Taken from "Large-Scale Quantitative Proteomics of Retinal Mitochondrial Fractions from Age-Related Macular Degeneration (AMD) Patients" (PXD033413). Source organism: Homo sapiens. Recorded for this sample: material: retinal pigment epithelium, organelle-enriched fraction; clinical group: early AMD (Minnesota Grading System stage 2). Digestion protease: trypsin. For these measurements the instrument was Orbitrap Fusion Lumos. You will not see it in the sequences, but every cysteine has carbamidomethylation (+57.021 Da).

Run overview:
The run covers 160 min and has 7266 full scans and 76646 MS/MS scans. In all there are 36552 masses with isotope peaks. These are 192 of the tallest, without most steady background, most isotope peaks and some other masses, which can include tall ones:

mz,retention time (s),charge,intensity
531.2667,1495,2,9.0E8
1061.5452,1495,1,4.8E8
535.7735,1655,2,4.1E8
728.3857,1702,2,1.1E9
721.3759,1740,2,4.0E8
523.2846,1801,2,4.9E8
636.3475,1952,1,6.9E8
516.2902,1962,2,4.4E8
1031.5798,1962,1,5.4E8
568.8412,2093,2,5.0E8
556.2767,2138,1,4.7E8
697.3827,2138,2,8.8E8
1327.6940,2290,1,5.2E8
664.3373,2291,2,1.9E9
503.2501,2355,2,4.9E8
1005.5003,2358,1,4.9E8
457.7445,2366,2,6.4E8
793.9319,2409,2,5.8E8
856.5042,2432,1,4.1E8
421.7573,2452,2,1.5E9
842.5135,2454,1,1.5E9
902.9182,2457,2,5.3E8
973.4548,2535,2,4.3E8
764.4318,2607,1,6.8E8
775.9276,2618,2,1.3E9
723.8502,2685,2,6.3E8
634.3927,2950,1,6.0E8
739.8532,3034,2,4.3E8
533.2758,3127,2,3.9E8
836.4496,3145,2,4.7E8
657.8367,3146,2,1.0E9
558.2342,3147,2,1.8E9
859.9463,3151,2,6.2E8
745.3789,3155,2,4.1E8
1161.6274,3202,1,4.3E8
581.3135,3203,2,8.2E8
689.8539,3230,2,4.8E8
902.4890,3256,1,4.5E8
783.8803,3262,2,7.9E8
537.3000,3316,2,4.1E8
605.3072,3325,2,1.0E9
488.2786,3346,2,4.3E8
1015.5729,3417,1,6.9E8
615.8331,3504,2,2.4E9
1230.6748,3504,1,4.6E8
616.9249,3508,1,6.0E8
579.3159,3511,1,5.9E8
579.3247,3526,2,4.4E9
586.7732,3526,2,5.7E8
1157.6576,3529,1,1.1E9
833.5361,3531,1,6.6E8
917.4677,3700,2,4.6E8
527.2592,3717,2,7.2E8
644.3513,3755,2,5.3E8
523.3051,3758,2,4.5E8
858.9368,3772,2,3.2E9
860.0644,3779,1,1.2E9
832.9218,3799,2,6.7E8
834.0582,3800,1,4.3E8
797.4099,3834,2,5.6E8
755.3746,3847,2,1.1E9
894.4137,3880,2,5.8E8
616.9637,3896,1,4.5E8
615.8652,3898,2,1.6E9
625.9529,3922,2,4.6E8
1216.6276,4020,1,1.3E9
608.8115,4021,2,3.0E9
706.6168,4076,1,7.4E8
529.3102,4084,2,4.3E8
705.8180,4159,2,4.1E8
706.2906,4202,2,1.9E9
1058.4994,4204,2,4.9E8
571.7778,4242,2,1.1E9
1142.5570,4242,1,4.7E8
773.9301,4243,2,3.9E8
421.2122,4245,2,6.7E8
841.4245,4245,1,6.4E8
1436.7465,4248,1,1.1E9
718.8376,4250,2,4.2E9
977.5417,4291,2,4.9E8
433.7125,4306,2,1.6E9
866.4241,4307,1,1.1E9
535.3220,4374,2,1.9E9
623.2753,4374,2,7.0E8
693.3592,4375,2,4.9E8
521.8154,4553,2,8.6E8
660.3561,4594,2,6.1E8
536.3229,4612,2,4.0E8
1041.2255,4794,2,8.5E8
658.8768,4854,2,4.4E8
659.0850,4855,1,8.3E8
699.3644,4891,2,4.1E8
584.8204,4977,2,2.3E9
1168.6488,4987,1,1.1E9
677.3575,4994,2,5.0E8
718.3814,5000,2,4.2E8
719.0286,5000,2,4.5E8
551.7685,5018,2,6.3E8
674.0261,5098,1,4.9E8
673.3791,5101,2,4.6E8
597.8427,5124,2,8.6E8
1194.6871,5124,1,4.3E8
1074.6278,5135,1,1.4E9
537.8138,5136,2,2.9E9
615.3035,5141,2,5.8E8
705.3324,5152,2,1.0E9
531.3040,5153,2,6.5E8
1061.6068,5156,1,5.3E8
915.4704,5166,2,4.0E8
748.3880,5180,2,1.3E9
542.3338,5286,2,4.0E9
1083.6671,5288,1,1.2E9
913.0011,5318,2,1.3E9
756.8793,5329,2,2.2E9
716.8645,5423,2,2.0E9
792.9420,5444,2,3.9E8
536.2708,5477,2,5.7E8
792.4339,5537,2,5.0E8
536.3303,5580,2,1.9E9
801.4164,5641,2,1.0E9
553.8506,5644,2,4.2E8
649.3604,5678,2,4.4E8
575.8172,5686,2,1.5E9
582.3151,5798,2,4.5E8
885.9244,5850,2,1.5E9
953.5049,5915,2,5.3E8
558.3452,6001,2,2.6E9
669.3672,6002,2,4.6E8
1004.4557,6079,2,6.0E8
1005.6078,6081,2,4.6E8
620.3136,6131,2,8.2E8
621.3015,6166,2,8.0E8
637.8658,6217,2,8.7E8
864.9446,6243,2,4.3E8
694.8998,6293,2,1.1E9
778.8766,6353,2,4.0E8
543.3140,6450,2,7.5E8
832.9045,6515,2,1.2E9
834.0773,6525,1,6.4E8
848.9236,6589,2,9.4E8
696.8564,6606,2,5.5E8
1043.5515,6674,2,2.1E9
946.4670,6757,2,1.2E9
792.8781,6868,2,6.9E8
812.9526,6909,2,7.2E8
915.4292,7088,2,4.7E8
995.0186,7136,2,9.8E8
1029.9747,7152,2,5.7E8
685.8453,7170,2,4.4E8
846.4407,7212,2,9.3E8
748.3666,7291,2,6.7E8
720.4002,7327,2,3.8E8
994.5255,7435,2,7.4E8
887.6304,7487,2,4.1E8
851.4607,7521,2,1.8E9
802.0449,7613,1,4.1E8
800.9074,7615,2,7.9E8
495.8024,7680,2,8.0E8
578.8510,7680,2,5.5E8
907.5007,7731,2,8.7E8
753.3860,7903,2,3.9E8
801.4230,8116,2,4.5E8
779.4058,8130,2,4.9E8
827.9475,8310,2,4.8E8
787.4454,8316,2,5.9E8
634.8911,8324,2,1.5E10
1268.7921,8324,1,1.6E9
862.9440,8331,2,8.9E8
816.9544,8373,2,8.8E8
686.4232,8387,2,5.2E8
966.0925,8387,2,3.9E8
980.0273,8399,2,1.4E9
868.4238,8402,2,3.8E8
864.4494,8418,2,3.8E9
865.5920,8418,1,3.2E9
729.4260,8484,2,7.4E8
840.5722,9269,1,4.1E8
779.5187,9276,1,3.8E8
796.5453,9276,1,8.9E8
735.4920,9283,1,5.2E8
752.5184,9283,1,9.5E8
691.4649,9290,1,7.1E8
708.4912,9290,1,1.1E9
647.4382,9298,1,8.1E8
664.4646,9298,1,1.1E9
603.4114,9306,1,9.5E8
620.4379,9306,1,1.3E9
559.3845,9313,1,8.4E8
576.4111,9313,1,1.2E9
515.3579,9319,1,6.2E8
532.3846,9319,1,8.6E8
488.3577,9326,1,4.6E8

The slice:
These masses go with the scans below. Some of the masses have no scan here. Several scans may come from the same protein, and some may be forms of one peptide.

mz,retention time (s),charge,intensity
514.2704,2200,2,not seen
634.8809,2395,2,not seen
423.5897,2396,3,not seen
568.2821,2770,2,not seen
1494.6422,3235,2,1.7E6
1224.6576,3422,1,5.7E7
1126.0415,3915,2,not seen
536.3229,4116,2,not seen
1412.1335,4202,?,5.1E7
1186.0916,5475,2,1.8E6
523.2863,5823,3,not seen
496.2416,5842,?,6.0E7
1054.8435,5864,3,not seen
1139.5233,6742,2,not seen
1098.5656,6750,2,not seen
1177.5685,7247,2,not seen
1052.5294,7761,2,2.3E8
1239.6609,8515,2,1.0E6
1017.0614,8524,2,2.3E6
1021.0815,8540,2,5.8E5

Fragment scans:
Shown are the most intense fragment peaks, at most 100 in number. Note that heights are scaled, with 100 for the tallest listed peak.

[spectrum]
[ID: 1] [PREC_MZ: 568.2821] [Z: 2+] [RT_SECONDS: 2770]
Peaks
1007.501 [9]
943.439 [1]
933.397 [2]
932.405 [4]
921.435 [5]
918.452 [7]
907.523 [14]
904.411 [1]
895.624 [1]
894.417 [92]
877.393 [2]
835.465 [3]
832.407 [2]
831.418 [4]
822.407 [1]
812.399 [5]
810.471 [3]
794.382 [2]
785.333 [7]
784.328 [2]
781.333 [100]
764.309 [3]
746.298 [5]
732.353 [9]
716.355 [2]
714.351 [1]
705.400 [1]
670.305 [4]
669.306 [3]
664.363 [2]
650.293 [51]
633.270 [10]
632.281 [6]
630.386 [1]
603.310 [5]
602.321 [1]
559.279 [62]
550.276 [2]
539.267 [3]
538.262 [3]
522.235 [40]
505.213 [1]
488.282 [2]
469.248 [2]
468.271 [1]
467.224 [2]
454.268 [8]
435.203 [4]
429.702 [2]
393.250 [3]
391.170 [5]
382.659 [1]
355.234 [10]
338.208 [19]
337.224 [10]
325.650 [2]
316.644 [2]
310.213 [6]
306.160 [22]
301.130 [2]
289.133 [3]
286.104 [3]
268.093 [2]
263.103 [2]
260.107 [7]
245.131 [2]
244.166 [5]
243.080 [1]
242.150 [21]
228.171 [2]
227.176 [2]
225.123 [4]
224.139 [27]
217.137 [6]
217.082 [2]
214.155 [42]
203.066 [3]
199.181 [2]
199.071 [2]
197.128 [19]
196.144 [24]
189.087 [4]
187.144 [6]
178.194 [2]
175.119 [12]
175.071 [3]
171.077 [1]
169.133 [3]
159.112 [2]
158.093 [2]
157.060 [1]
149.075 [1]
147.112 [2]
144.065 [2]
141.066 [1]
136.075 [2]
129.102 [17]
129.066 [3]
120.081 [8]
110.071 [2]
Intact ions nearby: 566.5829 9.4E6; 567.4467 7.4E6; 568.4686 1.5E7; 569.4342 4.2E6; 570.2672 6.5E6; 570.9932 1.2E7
Marked peaks:
y_6: 781.333
y_7: 894.417
prec-H2O 2+: 559.279
y_5: 650.293
a_2: 214.155
y_4: 522.235
b_2-H2O: 224.139
y_2: 306.160
b_2: 242.150
b_3-NH3: 338.208
y_1: 175.119
b_3: 355.234
y_5-NH3: 633.270
b_3-H2O: 337.224
y_8: 1007.501
internal MQ: 260.107
internal IM-CO: 217.137
y_5-H2O: 632.281
y_6 2+: 391.170
b_7-H2O: 812.399
b_2-NH3: 225.123
y_3: 435.203
internal SE-CO: 189.087
y_2-NH3: 289.133
y_6-NH3: 764.309
b_4-NH3: 469.248
internal LI-CO: 199.181
internal IM: 245.131
y_7-NH3: 877.393
y_1-NH3: 158.093
internal SE-H2O: 199.071
internal SE: 217.082
internal LI: 227.176
y_5-H2O 2+: 316.644
y_5 2+: 325.650
b_8-H2O: 943.439
y_6-NH3 2+: 382.659
y_4-NH3: 505.213
Interpretation: QLIMQSEMR
Estimated confidence: 0.99
From: Plasminogen receptor (KT) (PLGRKT, Q9HBL7)

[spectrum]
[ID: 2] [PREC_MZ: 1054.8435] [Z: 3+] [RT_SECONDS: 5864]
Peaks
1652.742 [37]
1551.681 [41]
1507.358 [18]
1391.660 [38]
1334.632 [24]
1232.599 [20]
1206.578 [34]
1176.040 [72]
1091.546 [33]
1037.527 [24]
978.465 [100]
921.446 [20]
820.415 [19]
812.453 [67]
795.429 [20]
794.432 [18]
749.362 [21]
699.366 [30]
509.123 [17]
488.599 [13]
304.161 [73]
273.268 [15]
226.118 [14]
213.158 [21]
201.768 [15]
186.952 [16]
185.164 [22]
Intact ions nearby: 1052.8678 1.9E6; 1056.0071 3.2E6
Marked peaks:
y_9: 978.465
y_2: 304.161
y_23 2+: 1176.040
b_7: 812.453
y_15: 1551.681
y_14: 1391.660
y_16: 1652.742
y_11: 1206.578
y_10: 1091.546
b_6: 699.366
y_13: 1334.632
a_2: 185.164
b_2: 213.158
y_6: 749.362
b_7-NH3: 795.429
y_8: 921.446
y_24 2+: 1232.599
b_7-H2O: 794.432
internal PGA: 226.118
Interpretation: VLEDNKLPGAICSLTCGGADIGTAMAKDER
Estimated confidence: 0.90
From: Alpha-aminoadipic semialdehyde dehydrogenase (ALDH7A1, P49419)

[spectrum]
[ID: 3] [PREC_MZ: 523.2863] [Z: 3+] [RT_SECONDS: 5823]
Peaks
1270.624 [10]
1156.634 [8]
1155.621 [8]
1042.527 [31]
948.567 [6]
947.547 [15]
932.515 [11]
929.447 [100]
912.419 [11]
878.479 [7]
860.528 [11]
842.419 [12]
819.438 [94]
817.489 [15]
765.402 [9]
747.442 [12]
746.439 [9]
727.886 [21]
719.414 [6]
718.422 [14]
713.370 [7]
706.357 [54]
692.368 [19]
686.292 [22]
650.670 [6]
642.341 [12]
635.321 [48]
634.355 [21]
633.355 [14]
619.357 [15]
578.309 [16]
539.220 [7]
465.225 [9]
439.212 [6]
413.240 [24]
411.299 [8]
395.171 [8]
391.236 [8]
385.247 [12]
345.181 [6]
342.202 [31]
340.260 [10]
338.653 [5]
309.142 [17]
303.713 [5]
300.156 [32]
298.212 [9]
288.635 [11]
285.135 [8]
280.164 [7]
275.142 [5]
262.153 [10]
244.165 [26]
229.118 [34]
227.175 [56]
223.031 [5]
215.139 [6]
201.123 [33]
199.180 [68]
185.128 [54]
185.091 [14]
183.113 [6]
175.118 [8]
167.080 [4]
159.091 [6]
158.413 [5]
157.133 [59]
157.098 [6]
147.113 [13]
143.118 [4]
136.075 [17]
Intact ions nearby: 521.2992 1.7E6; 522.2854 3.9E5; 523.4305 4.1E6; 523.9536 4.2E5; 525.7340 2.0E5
Marked peaks:
y_8: 929.447
a_2: 157.133
b_2: 185.128
internal ALD: 300.156
y_9: 1042.527
internal LDL: 342.202
y_2: 244.165
b_4: 413.240
y_13 2+: 727.886
y_12 2+: 692.368
y_10 2+: 578.309
y_1: 147.113
y_5: 642.341
a_4: 385.247
y_7: 842.419
y_8-NH3: 912.419
y_11: 1270.624
b_3: 298.212
y_8 2+: 465.225
y_10 M+1: 1156.634
y_10: 1155.621
y_3: 391.236
y_6: 713.370
Interpretation: IALDLISEANHFPK
Estimated confidence: 0.99
From: Protein arginine N-methyltransferase 9 (PRMT9, Q6P2P2)

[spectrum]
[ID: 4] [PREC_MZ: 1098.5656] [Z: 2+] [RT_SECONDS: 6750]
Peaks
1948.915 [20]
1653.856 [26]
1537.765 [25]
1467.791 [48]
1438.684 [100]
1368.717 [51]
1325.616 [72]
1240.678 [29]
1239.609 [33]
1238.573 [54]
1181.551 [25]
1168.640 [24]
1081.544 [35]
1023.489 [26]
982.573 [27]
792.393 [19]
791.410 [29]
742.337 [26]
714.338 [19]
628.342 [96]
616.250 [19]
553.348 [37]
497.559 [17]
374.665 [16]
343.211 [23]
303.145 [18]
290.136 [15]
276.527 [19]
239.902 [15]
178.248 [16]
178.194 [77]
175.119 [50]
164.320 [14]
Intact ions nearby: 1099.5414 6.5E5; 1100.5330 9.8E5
Marked peaks:
b_11-H2O: 1325.616
y_12: 1368.717
y_1: 175.119
y_13: 1467.791
y_5: 553.348
y_9: 982.573
y_14: 1653.856
y_10: 1168.640
y_3: 343.211
internal PSNMW: 616.250
Interpretation: IPSNMWVEAWETAKPIPAR
Estimated confidence: 0.90
From: Rab3 GTPase-activating protein catalytic subunit (RAB3GAP1, Q15042)

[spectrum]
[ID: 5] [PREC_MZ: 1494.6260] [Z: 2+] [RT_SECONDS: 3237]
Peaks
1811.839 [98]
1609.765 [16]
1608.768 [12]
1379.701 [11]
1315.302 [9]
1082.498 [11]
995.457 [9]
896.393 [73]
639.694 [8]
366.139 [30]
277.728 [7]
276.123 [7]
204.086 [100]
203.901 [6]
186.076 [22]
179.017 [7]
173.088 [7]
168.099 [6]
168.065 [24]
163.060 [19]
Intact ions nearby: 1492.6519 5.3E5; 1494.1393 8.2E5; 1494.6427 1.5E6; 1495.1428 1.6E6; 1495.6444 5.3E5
Marked peaks:
HexNAc: 204.086
Y1: 1811.839
y_7: 896.393
HexHexNAc: 366.139
HexNAc-2H2O: 168.065
HexNAc-H2O: 186.076
Y0 M+1: 1609.765
Y0: 1608.768
y_9: 1082.498
y_8: 995.457
Interpretation: LVAN[+1378.4757]ESVPFETSCR as its M+1 isotope
Estimated confidence: 0.90
From: Transmembrane prolyl 4-hydroxylase (P4HTM, Q9NXG6)

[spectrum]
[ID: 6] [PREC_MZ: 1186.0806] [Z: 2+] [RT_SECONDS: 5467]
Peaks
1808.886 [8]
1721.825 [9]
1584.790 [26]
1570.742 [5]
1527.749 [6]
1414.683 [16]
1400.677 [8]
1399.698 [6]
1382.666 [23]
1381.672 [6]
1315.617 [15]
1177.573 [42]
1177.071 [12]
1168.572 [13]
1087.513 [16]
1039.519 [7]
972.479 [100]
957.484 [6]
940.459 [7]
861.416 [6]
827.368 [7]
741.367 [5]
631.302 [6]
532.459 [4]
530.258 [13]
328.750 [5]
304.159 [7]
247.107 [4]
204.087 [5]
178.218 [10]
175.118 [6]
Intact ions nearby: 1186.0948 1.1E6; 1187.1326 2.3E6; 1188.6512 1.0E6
Marked peaks:
y_8: 972.479
prec-NH3 2+: 1177.573
y_14: 1584.790
b_13-NH3: 1382.666
y_9: 1087.513
y_12: 1414.683
y_11: 1315.617
b_11-NH3: 1168.572
y_4: 530.258
prec-H2O 2+: 1177.071
y_15: 1721.825
y_16: 1808.886
b_9-NH3: 940.459
b_8-NH3: 827.368
b_10-NH3: 1039.519
y_2: 304.159
y_15 2+: 861.416
y_13: 1527.749
b_13: 1399.698
b_13-H2O: 1381.672
y_1: 175.118
y_5: 631.302
b_9: 957.484
Interpretation: QYGTISHGIVEVDPMLTPEER
Estimated confidence: 0.99
From: Amyloid beta precursor like protein 2 (APLP2, Q06481)

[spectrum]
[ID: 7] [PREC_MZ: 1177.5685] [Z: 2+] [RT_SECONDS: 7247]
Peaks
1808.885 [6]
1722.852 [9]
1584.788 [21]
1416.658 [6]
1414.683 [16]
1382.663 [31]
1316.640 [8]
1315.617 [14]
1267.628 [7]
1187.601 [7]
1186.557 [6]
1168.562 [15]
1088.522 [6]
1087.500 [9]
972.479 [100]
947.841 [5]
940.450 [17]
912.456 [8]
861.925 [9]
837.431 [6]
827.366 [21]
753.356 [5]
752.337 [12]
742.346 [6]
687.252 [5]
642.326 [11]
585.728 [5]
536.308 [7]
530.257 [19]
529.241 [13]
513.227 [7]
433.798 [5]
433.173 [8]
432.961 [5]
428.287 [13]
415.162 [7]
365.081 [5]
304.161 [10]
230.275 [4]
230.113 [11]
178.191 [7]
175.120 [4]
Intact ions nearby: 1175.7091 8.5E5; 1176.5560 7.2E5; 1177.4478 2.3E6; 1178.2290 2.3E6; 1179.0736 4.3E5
Compared with scan 6, this peptide measures about 17.02 Da lighter. The peaks in common include scan 6's y_2, y_4, y_8, y_9, y_11, y_12, y_14 and y_16. Moved by the same mass: that scan's b_9 to 940.450, b_13 to 1382.663.
Marked peaks:
y_8: 972.479
b_13: 1382.663
b_8: 827.366
y_14: 1584.788
y_4: 530.257
b_9: 940.450
y_12: 1414.683
b_11: 1168.562
y_11: 1315.617
b_7-H2O: 752.337
y_2: 304.161
y_9: 1087.500
b_4: 433.173
a_9: 912.456
b_4-H2O: 415.162
y_4-NH3: 513.227
b_12: 1267.628
y_16: 1808.885
y_1: 175.120
Interpretation: [-17.0265]-QYGTISHGIVEVDPMLTPEER
Estimated confidence: 0.99
From: Amyloid beta precursor like protein 2 (APLP2, Q06481)

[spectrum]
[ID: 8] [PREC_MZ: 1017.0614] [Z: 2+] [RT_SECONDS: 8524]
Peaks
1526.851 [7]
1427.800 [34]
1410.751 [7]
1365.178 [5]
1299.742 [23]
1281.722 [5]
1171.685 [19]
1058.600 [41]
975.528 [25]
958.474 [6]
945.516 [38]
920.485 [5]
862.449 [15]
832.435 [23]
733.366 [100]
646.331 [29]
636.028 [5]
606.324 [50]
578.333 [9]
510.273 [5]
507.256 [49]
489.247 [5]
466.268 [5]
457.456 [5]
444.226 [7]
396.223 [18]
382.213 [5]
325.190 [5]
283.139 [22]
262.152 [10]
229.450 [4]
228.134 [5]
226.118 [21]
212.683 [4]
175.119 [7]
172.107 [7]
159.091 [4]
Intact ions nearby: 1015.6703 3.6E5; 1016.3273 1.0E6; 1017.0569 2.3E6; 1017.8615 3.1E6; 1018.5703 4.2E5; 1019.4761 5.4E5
Marked peaks:
y_7: 733.366
b_6: 606.324
b_5: 507.256
y_10: 1058.600
y_9: 945.516
y_13: 1427.800
y_6: 646.331
b_9: 975.528
y_8: 832.435
y_12: 1299.742
internal GPQ: 283.139
internal PQ: 226.118
y_11: 1171.685
internal LGPQ: 396.223
b_8: 862.449
y_2: 262.152
a_6: 578.333
y_1: 175.119
y_12-H2O: 1281.722
b_5-H2O: 489.247
internal QV: 228.134
Interpretation: [-17.0265]-QLGPQVQQIILVSPMGVSR
Estimated confidence: 0.99
From: General vesicular transport factor p115 (USO1, O60763)

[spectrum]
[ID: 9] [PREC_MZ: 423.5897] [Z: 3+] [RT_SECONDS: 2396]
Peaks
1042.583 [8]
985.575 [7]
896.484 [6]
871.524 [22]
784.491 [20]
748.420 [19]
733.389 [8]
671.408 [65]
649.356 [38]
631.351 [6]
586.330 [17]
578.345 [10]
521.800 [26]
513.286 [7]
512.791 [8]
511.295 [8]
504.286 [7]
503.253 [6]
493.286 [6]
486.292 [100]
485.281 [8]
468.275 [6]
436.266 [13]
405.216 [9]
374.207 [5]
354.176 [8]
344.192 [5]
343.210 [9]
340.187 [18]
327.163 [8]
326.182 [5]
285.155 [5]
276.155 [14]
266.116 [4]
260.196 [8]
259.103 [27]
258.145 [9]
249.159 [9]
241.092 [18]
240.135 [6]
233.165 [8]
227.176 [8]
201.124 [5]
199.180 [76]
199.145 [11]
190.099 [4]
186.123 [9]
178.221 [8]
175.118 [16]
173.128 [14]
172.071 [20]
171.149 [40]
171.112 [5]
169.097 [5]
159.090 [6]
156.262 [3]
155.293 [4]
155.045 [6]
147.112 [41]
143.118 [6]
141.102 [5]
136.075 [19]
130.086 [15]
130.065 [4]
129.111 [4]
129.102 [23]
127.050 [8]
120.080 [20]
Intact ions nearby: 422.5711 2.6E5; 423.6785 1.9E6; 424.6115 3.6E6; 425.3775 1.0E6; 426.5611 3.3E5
Marked peaks:
y_4: 486.292
a_2: 199.180
y_6: 671.408
y_1: 147.112
internal GNS: 259.103
y_10 2+: 521.800
y_1-H2O: 129.102
y_8: 871.524
internal GN: 172.071
y_7: 784.491
internal GNS-H2O: 241.092
internal PLE: 340.187
y_1-NH3: 130.086
y_2: 276.155
internal SL-CO: 173.128
y_8 2+: 436.266
y_11 2+: 578.345
internal GK: 186.123
y_2-H2O: 258.145
b_2: 227.176
y_10-H2O 2+: 512.791
y_10: 1042.583
b_5: 485.281
y_9: 985.575
y_10-NH3 2+: 513.286
y_4-H2O: 468.275
internal IG-CO: 143.118
y_9 2+: 493.286
internal IG: 171.112
internal SL: 201.124
internal IGN: 285.155
Interpretation: LIGNSLGKPLEK
Estimated confidence: 0.99
From: Rab3 GTPase-activating protein catalytic subunit (RAB3GAP1, Q15042)

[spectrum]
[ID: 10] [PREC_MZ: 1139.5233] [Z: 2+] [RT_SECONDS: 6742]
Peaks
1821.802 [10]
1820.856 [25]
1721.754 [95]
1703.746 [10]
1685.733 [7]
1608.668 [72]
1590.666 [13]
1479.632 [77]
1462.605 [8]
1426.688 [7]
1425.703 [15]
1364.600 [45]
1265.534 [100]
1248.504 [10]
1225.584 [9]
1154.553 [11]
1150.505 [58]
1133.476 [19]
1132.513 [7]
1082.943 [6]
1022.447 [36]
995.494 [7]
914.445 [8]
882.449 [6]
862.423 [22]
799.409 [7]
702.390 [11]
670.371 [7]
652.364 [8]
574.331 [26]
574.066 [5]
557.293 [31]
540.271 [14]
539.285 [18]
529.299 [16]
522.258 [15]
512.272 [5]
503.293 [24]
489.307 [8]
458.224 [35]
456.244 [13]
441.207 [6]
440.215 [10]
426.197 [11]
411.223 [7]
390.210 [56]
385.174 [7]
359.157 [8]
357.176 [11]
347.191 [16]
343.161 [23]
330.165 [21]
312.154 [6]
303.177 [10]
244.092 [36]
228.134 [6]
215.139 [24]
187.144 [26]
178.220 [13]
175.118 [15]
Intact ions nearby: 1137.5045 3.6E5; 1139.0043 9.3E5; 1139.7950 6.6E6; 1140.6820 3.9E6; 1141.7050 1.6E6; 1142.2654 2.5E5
Marked peaks:
y_10: 1265.534
y_14: 1721.754
y_12: 1479.632
y_13: 1608.668
y_9: 1150.505
y_3: 390.210
y_11: 1364.600
y_8: 1022.447
internal DQ: 244.092
b_4: 458.224
b_5: 557.293
a_2: 187.144
y_5: 574.331
b_2: 215.139
y_4: 503.293
internal DQV: 343.161
y_7: 862.423
b_3: 330.165
y_9-NH3: 1133.476
b_5-H2O: 539.285
a_5: 529.299
y_1: 175.118
b_5-NH3: 540.271
internal LDQV: 456.244
y_13-H2O: 1590.666
y_6: 702.390
internal LDQ: 357.176
y_2: 303.177
y_10-NH3: 1248.504
b_4-H2O: 440.215
y_14-H2O: 1703.746
b_6-H2O: 652.364
b_8: 914.445
y_12-NH3: 1462.605
b_7: 799.409
b_6: 670.371
b_9-H2O: 995.494
b_3-H2O: 312.154
internal QV: 228.134
Interpretation: TLDQVLEDVDQCCQALSQR
Estimated confidence: 0.99
From: Metaxin-2 (MTX2, O75431)

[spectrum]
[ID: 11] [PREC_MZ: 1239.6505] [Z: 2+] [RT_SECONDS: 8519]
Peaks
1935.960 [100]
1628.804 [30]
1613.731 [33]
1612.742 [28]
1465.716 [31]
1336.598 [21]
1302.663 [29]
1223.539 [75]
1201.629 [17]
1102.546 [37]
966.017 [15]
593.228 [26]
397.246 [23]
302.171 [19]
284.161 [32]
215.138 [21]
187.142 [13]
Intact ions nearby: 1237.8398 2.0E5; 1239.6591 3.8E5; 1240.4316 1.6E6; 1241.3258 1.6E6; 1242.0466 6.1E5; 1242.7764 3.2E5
Marked peaks:
y_16: 1935.960
y_10: 1223.539
b_3-H2O: 284.161
y_13: 1612.742
y_4: 593.228
b_4-H2O: 397.246
b_2: 215.138
y_11: 1336.598
b_3: 302.171
a_2: 187.142
Interpretation: TLSLKPLLFEIPGFLTDEECR
Estimated confidence: 0.90
From: Transmembrane prolyl 4-hydroxylase (P4HTM, Q9NXG6)

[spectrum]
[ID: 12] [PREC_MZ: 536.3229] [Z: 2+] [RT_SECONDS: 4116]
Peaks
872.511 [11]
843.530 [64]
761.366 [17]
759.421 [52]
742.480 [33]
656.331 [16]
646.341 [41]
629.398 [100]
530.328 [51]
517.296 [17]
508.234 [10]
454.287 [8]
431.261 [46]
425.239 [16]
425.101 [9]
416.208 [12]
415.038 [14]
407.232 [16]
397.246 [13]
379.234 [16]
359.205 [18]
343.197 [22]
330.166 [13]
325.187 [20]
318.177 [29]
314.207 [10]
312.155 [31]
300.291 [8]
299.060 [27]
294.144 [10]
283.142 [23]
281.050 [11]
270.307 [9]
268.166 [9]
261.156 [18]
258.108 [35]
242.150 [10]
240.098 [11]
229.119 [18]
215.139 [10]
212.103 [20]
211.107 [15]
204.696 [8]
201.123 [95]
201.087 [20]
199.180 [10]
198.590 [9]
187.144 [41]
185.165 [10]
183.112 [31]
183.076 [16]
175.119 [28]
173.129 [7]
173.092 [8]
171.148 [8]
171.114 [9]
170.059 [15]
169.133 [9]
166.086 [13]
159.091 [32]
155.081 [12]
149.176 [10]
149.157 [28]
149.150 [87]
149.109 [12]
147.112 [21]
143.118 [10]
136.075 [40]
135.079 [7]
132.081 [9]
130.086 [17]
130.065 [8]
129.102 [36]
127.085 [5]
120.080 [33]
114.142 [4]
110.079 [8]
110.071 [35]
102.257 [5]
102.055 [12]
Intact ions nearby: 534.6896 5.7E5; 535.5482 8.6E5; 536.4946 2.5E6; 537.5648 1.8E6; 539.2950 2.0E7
Marked peaks:
y_6: 629.398
a_2: 201.123
y_8: 843.530
y_5: 530.328
y_4: 431.261
y_1-H2O: 129.102
y_7: 742.480
b_3-H2O: 312.155
y_3: 318.177
y_1: 147.112
y_2: 261.156
b_2: 229.119
y_1-NH3: 130.086
b_4-H2O: 425.239
b_2-H2O: 211.107
b_3: 330.166
a_1: 102.055
internal VTI: 314.207
Interpretation: EVTIVVLGNK
Estimated confidence: 0.99
From: NF-kappa-B inhibitor-interacting Ras-like protein 2 (NKIRAS2, Q9NYR9)

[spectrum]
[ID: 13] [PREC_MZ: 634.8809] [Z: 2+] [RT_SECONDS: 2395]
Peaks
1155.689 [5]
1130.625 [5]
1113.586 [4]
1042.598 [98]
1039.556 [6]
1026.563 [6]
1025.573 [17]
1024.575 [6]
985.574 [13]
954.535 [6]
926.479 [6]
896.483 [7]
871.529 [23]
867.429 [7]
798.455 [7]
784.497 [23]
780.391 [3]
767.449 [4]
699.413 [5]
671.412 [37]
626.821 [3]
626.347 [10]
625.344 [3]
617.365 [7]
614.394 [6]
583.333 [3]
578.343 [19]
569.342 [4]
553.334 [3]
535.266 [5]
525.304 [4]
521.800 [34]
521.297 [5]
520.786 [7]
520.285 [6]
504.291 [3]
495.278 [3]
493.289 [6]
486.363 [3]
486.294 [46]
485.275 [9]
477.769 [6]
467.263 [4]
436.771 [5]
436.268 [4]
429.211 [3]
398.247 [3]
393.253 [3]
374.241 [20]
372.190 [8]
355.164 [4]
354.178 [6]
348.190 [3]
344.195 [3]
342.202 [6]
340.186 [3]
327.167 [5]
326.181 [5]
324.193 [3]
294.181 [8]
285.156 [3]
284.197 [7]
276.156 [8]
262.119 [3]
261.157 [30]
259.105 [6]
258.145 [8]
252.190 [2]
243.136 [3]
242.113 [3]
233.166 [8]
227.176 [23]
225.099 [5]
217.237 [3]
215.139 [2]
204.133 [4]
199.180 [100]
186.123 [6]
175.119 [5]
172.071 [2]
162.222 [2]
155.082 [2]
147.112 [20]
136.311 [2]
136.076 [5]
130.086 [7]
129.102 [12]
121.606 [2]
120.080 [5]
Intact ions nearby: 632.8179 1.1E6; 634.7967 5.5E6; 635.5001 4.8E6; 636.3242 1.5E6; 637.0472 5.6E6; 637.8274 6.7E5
The same neutral mass as scan 9, in a different charge state and at about the same time. The peaks in common include scan 9's y_7, y_8, y_8 2+, y_9, y_9 2+, y_10, y_10 2+ and y_11 2+.
Marked peaks:
a_2: 199.180
y_10: 1042.598
y_4: 486.294
y_6: 671.412
y_10 2+: 521.800
b_2: 227.176
y_8: 871.529
y_7: 784.497
y_1: 147.112
y_11 2+: 578.343
y_10-NH3: 1025.573
y_9: 985.574
y_1-H2O: 129.102
b_5: 485.275
y_2: 276.156
y_2-H2O: 258.145
internal IGNS: 372.190
y_1-NH3: 130.086
b_3: 284.197
y_5: 614.394
internal GNS: 259.105
internal GK: 186.123
y_9 2+: 493.289
y_10-H2O: 1024.575
y_11: 1155.689
y_11-H2O 2+: 569.342
b_5-H2O: 467.263
y_8 2+: 436.268
internal PLE: 340.186
internal IGN: 285.156
internal LE: 243.136
b_4: 398.247
internal GN: 172.071
internal LE-CO: 215.139
Interpretation: LIGNSLGKPLEK
Estimated confidence: 0.99
From: Rab3 GTPase-activating protein catalytic subunit (RAB3GAP1, Q15042)

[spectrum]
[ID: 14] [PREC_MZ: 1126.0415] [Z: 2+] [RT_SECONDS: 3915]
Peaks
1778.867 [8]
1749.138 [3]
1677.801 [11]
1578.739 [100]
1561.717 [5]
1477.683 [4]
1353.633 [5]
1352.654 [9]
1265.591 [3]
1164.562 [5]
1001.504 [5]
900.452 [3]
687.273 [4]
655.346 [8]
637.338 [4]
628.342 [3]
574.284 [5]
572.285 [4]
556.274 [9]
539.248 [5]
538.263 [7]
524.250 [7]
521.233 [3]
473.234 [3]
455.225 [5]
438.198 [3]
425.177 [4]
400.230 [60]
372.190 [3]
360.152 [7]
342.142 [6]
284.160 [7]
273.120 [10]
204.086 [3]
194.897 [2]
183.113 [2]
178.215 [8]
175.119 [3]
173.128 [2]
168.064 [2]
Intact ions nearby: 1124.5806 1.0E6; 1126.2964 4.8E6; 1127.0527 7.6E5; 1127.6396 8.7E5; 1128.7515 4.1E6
Marked peaks:
y_14: 1578.739
y_3: 400.230
y_15: 1677.801
b_3: 273.120
y_12: 1352.654
b_6-H2O: 556.274
b_7-H2O: 655.346
y_16: 1778.867
b_4: 360.152
b_4-H2O: 342.142
y_14-NH3: 1561.717
b_5-H2O: 455.225
y_10: 1164.562
y_9: 1001.504
b_6: 574.284
y_5: 572.285
y_1: 175.119
y_8: 900.452
b_5: 473.234
Interpretation: SGQSLTVPESTYTSIQGDPQR
Estimated confidence: 0.99
From: Phosphoprotein associated with glycosphingolipid-enriched microdomains 1 (PAG1, Q9NWQ8)

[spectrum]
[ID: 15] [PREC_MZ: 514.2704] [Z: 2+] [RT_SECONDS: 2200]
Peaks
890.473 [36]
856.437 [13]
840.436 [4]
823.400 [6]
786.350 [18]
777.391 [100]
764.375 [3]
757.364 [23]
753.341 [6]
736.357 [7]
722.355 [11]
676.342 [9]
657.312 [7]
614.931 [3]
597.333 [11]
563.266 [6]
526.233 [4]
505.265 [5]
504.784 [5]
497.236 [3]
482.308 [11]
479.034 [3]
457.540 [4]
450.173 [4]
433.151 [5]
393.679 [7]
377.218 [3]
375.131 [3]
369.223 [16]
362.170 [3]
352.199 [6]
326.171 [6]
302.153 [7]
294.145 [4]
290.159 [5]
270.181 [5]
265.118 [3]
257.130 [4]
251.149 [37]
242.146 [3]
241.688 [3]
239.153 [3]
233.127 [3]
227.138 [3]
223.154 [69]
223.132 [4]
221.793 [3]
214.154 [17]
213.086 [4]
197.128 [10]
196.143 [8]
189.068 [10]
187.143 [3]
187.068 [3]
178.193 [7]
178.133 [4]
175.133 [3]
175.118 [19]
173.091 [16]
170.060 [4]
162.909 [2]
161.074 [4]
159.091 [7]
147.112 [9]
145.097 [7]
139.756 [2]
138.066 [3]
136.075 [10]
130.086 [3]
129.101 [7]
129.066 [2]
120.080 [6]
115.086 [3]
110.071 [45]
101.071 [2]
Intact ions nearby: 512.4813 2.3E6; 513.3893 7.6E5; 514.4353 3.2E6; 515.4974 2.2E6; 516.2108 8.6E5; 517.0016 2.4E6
Marked peaks:
y_6: 777.391
a_2: 223.154
imm. H: 110.071
b_2: 251.149
y_7: 890.473
y_1: 175.118
y_5: 676.342
b_3: 352.199
prec-H2O 2+: 505.265
y_3-NH3: 433.151
y_3: 450.173
Interpretation: HITLLCDR
Estimated confidence: 0.99
From: Protein PTHB1 (BBS9, Q3SYG4)

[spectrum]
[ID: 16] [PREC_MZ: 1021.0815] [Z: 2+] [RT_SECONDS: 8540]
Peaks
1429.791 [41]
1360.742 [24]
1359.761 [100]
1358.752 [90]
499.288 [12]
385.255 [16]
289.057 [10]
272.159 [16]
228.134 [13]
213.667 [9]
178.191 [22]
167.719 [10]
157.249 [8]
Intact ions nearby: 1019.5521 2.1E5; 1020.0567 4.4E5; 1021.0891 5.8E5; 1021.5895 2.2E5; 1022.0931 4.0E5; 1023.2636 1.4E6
Marked peaks:
y_11 M+1: 1359.761
y_11: 1358.752
b_13: 1429.791
b_3: 272.159
y_3: 385.255
internal LN: 228.134
b_5: 499.288
Interpretation: TLGLNIAPFINQFQVPIR
Estimated confidence: 0.90
From: Protein arginine N-methyltransferase 9 (PRMT9, Q6P2P2)

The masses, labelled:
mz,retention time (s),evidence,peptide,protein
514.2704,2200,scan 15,HITLLCDR,BBS9
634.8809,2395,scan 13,LIGNSLGKPLEK,RAB3GAP1
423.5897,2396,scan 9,LIGNSLGKPLEK,RAB3GAP1
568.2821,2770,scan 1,QLIMQSEMR,PLGRKT
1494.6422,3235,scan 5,LVAN[+1378.4757]ESVPFETSCR as its M+1 isotope,P4HTM
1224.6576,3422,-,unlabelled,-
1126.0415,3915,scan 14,SGQSLTVPESTYTSIQGDPQR,PAG1
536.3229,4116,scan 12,EVTIVVLGNK,NKIRAS2
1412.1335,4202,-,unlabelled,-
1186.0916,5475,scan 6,QYGTISHGIVEVDPMLTPEER,APLP2
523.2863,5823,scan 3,IALDLISEANHFPK,PRMT9
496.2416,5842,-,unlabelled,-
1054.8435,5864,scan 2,VLEDNKLPGAICSLTCGGADIGTAMAKDER,ALDH7A1
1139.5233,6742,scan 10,TLDQVLEDVDQCCQALSQR,MTX2
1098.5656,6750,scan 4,IPSNMWVEAWETAKPIPAR,RAB3GAP1
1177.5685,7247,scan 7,[-17.0265]-QYGTISHGIVEVDPMLTPEER,APLP2
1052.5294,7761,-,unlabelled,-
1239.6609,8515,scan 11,TLSLKPLLFEIPGFLTDEECR,P4HTM
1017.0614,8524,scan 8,[-17.0265]-QLGPQVQQIILVSPMGVSR,USO1
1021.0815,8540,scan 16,TLGLNIAPFINQFQVPIR,PRMT9

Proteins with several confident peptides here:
- Scans 3 and 16: 2 peptides of Protein arginine N-methyltransferase 9 (PRMT9, Q6P2P2). These scans cover residues 617-630 and 720-737 of its 845 residues.
- Scans 4, 9 and 13: 2 peptides of Rab3 GTPase-activating protein catalytic subunit (RAB3GAP1, Q15042). These scans cover residues 39-50 and 731-749 of its 981 residues.
- Scans 5 and 11: 2 peptides of Transmembrane prolyl 4-hydroxylase (P4HTM, Q9NXG6). These scans cover residues 137-157 and 345-358 of its 502 residues.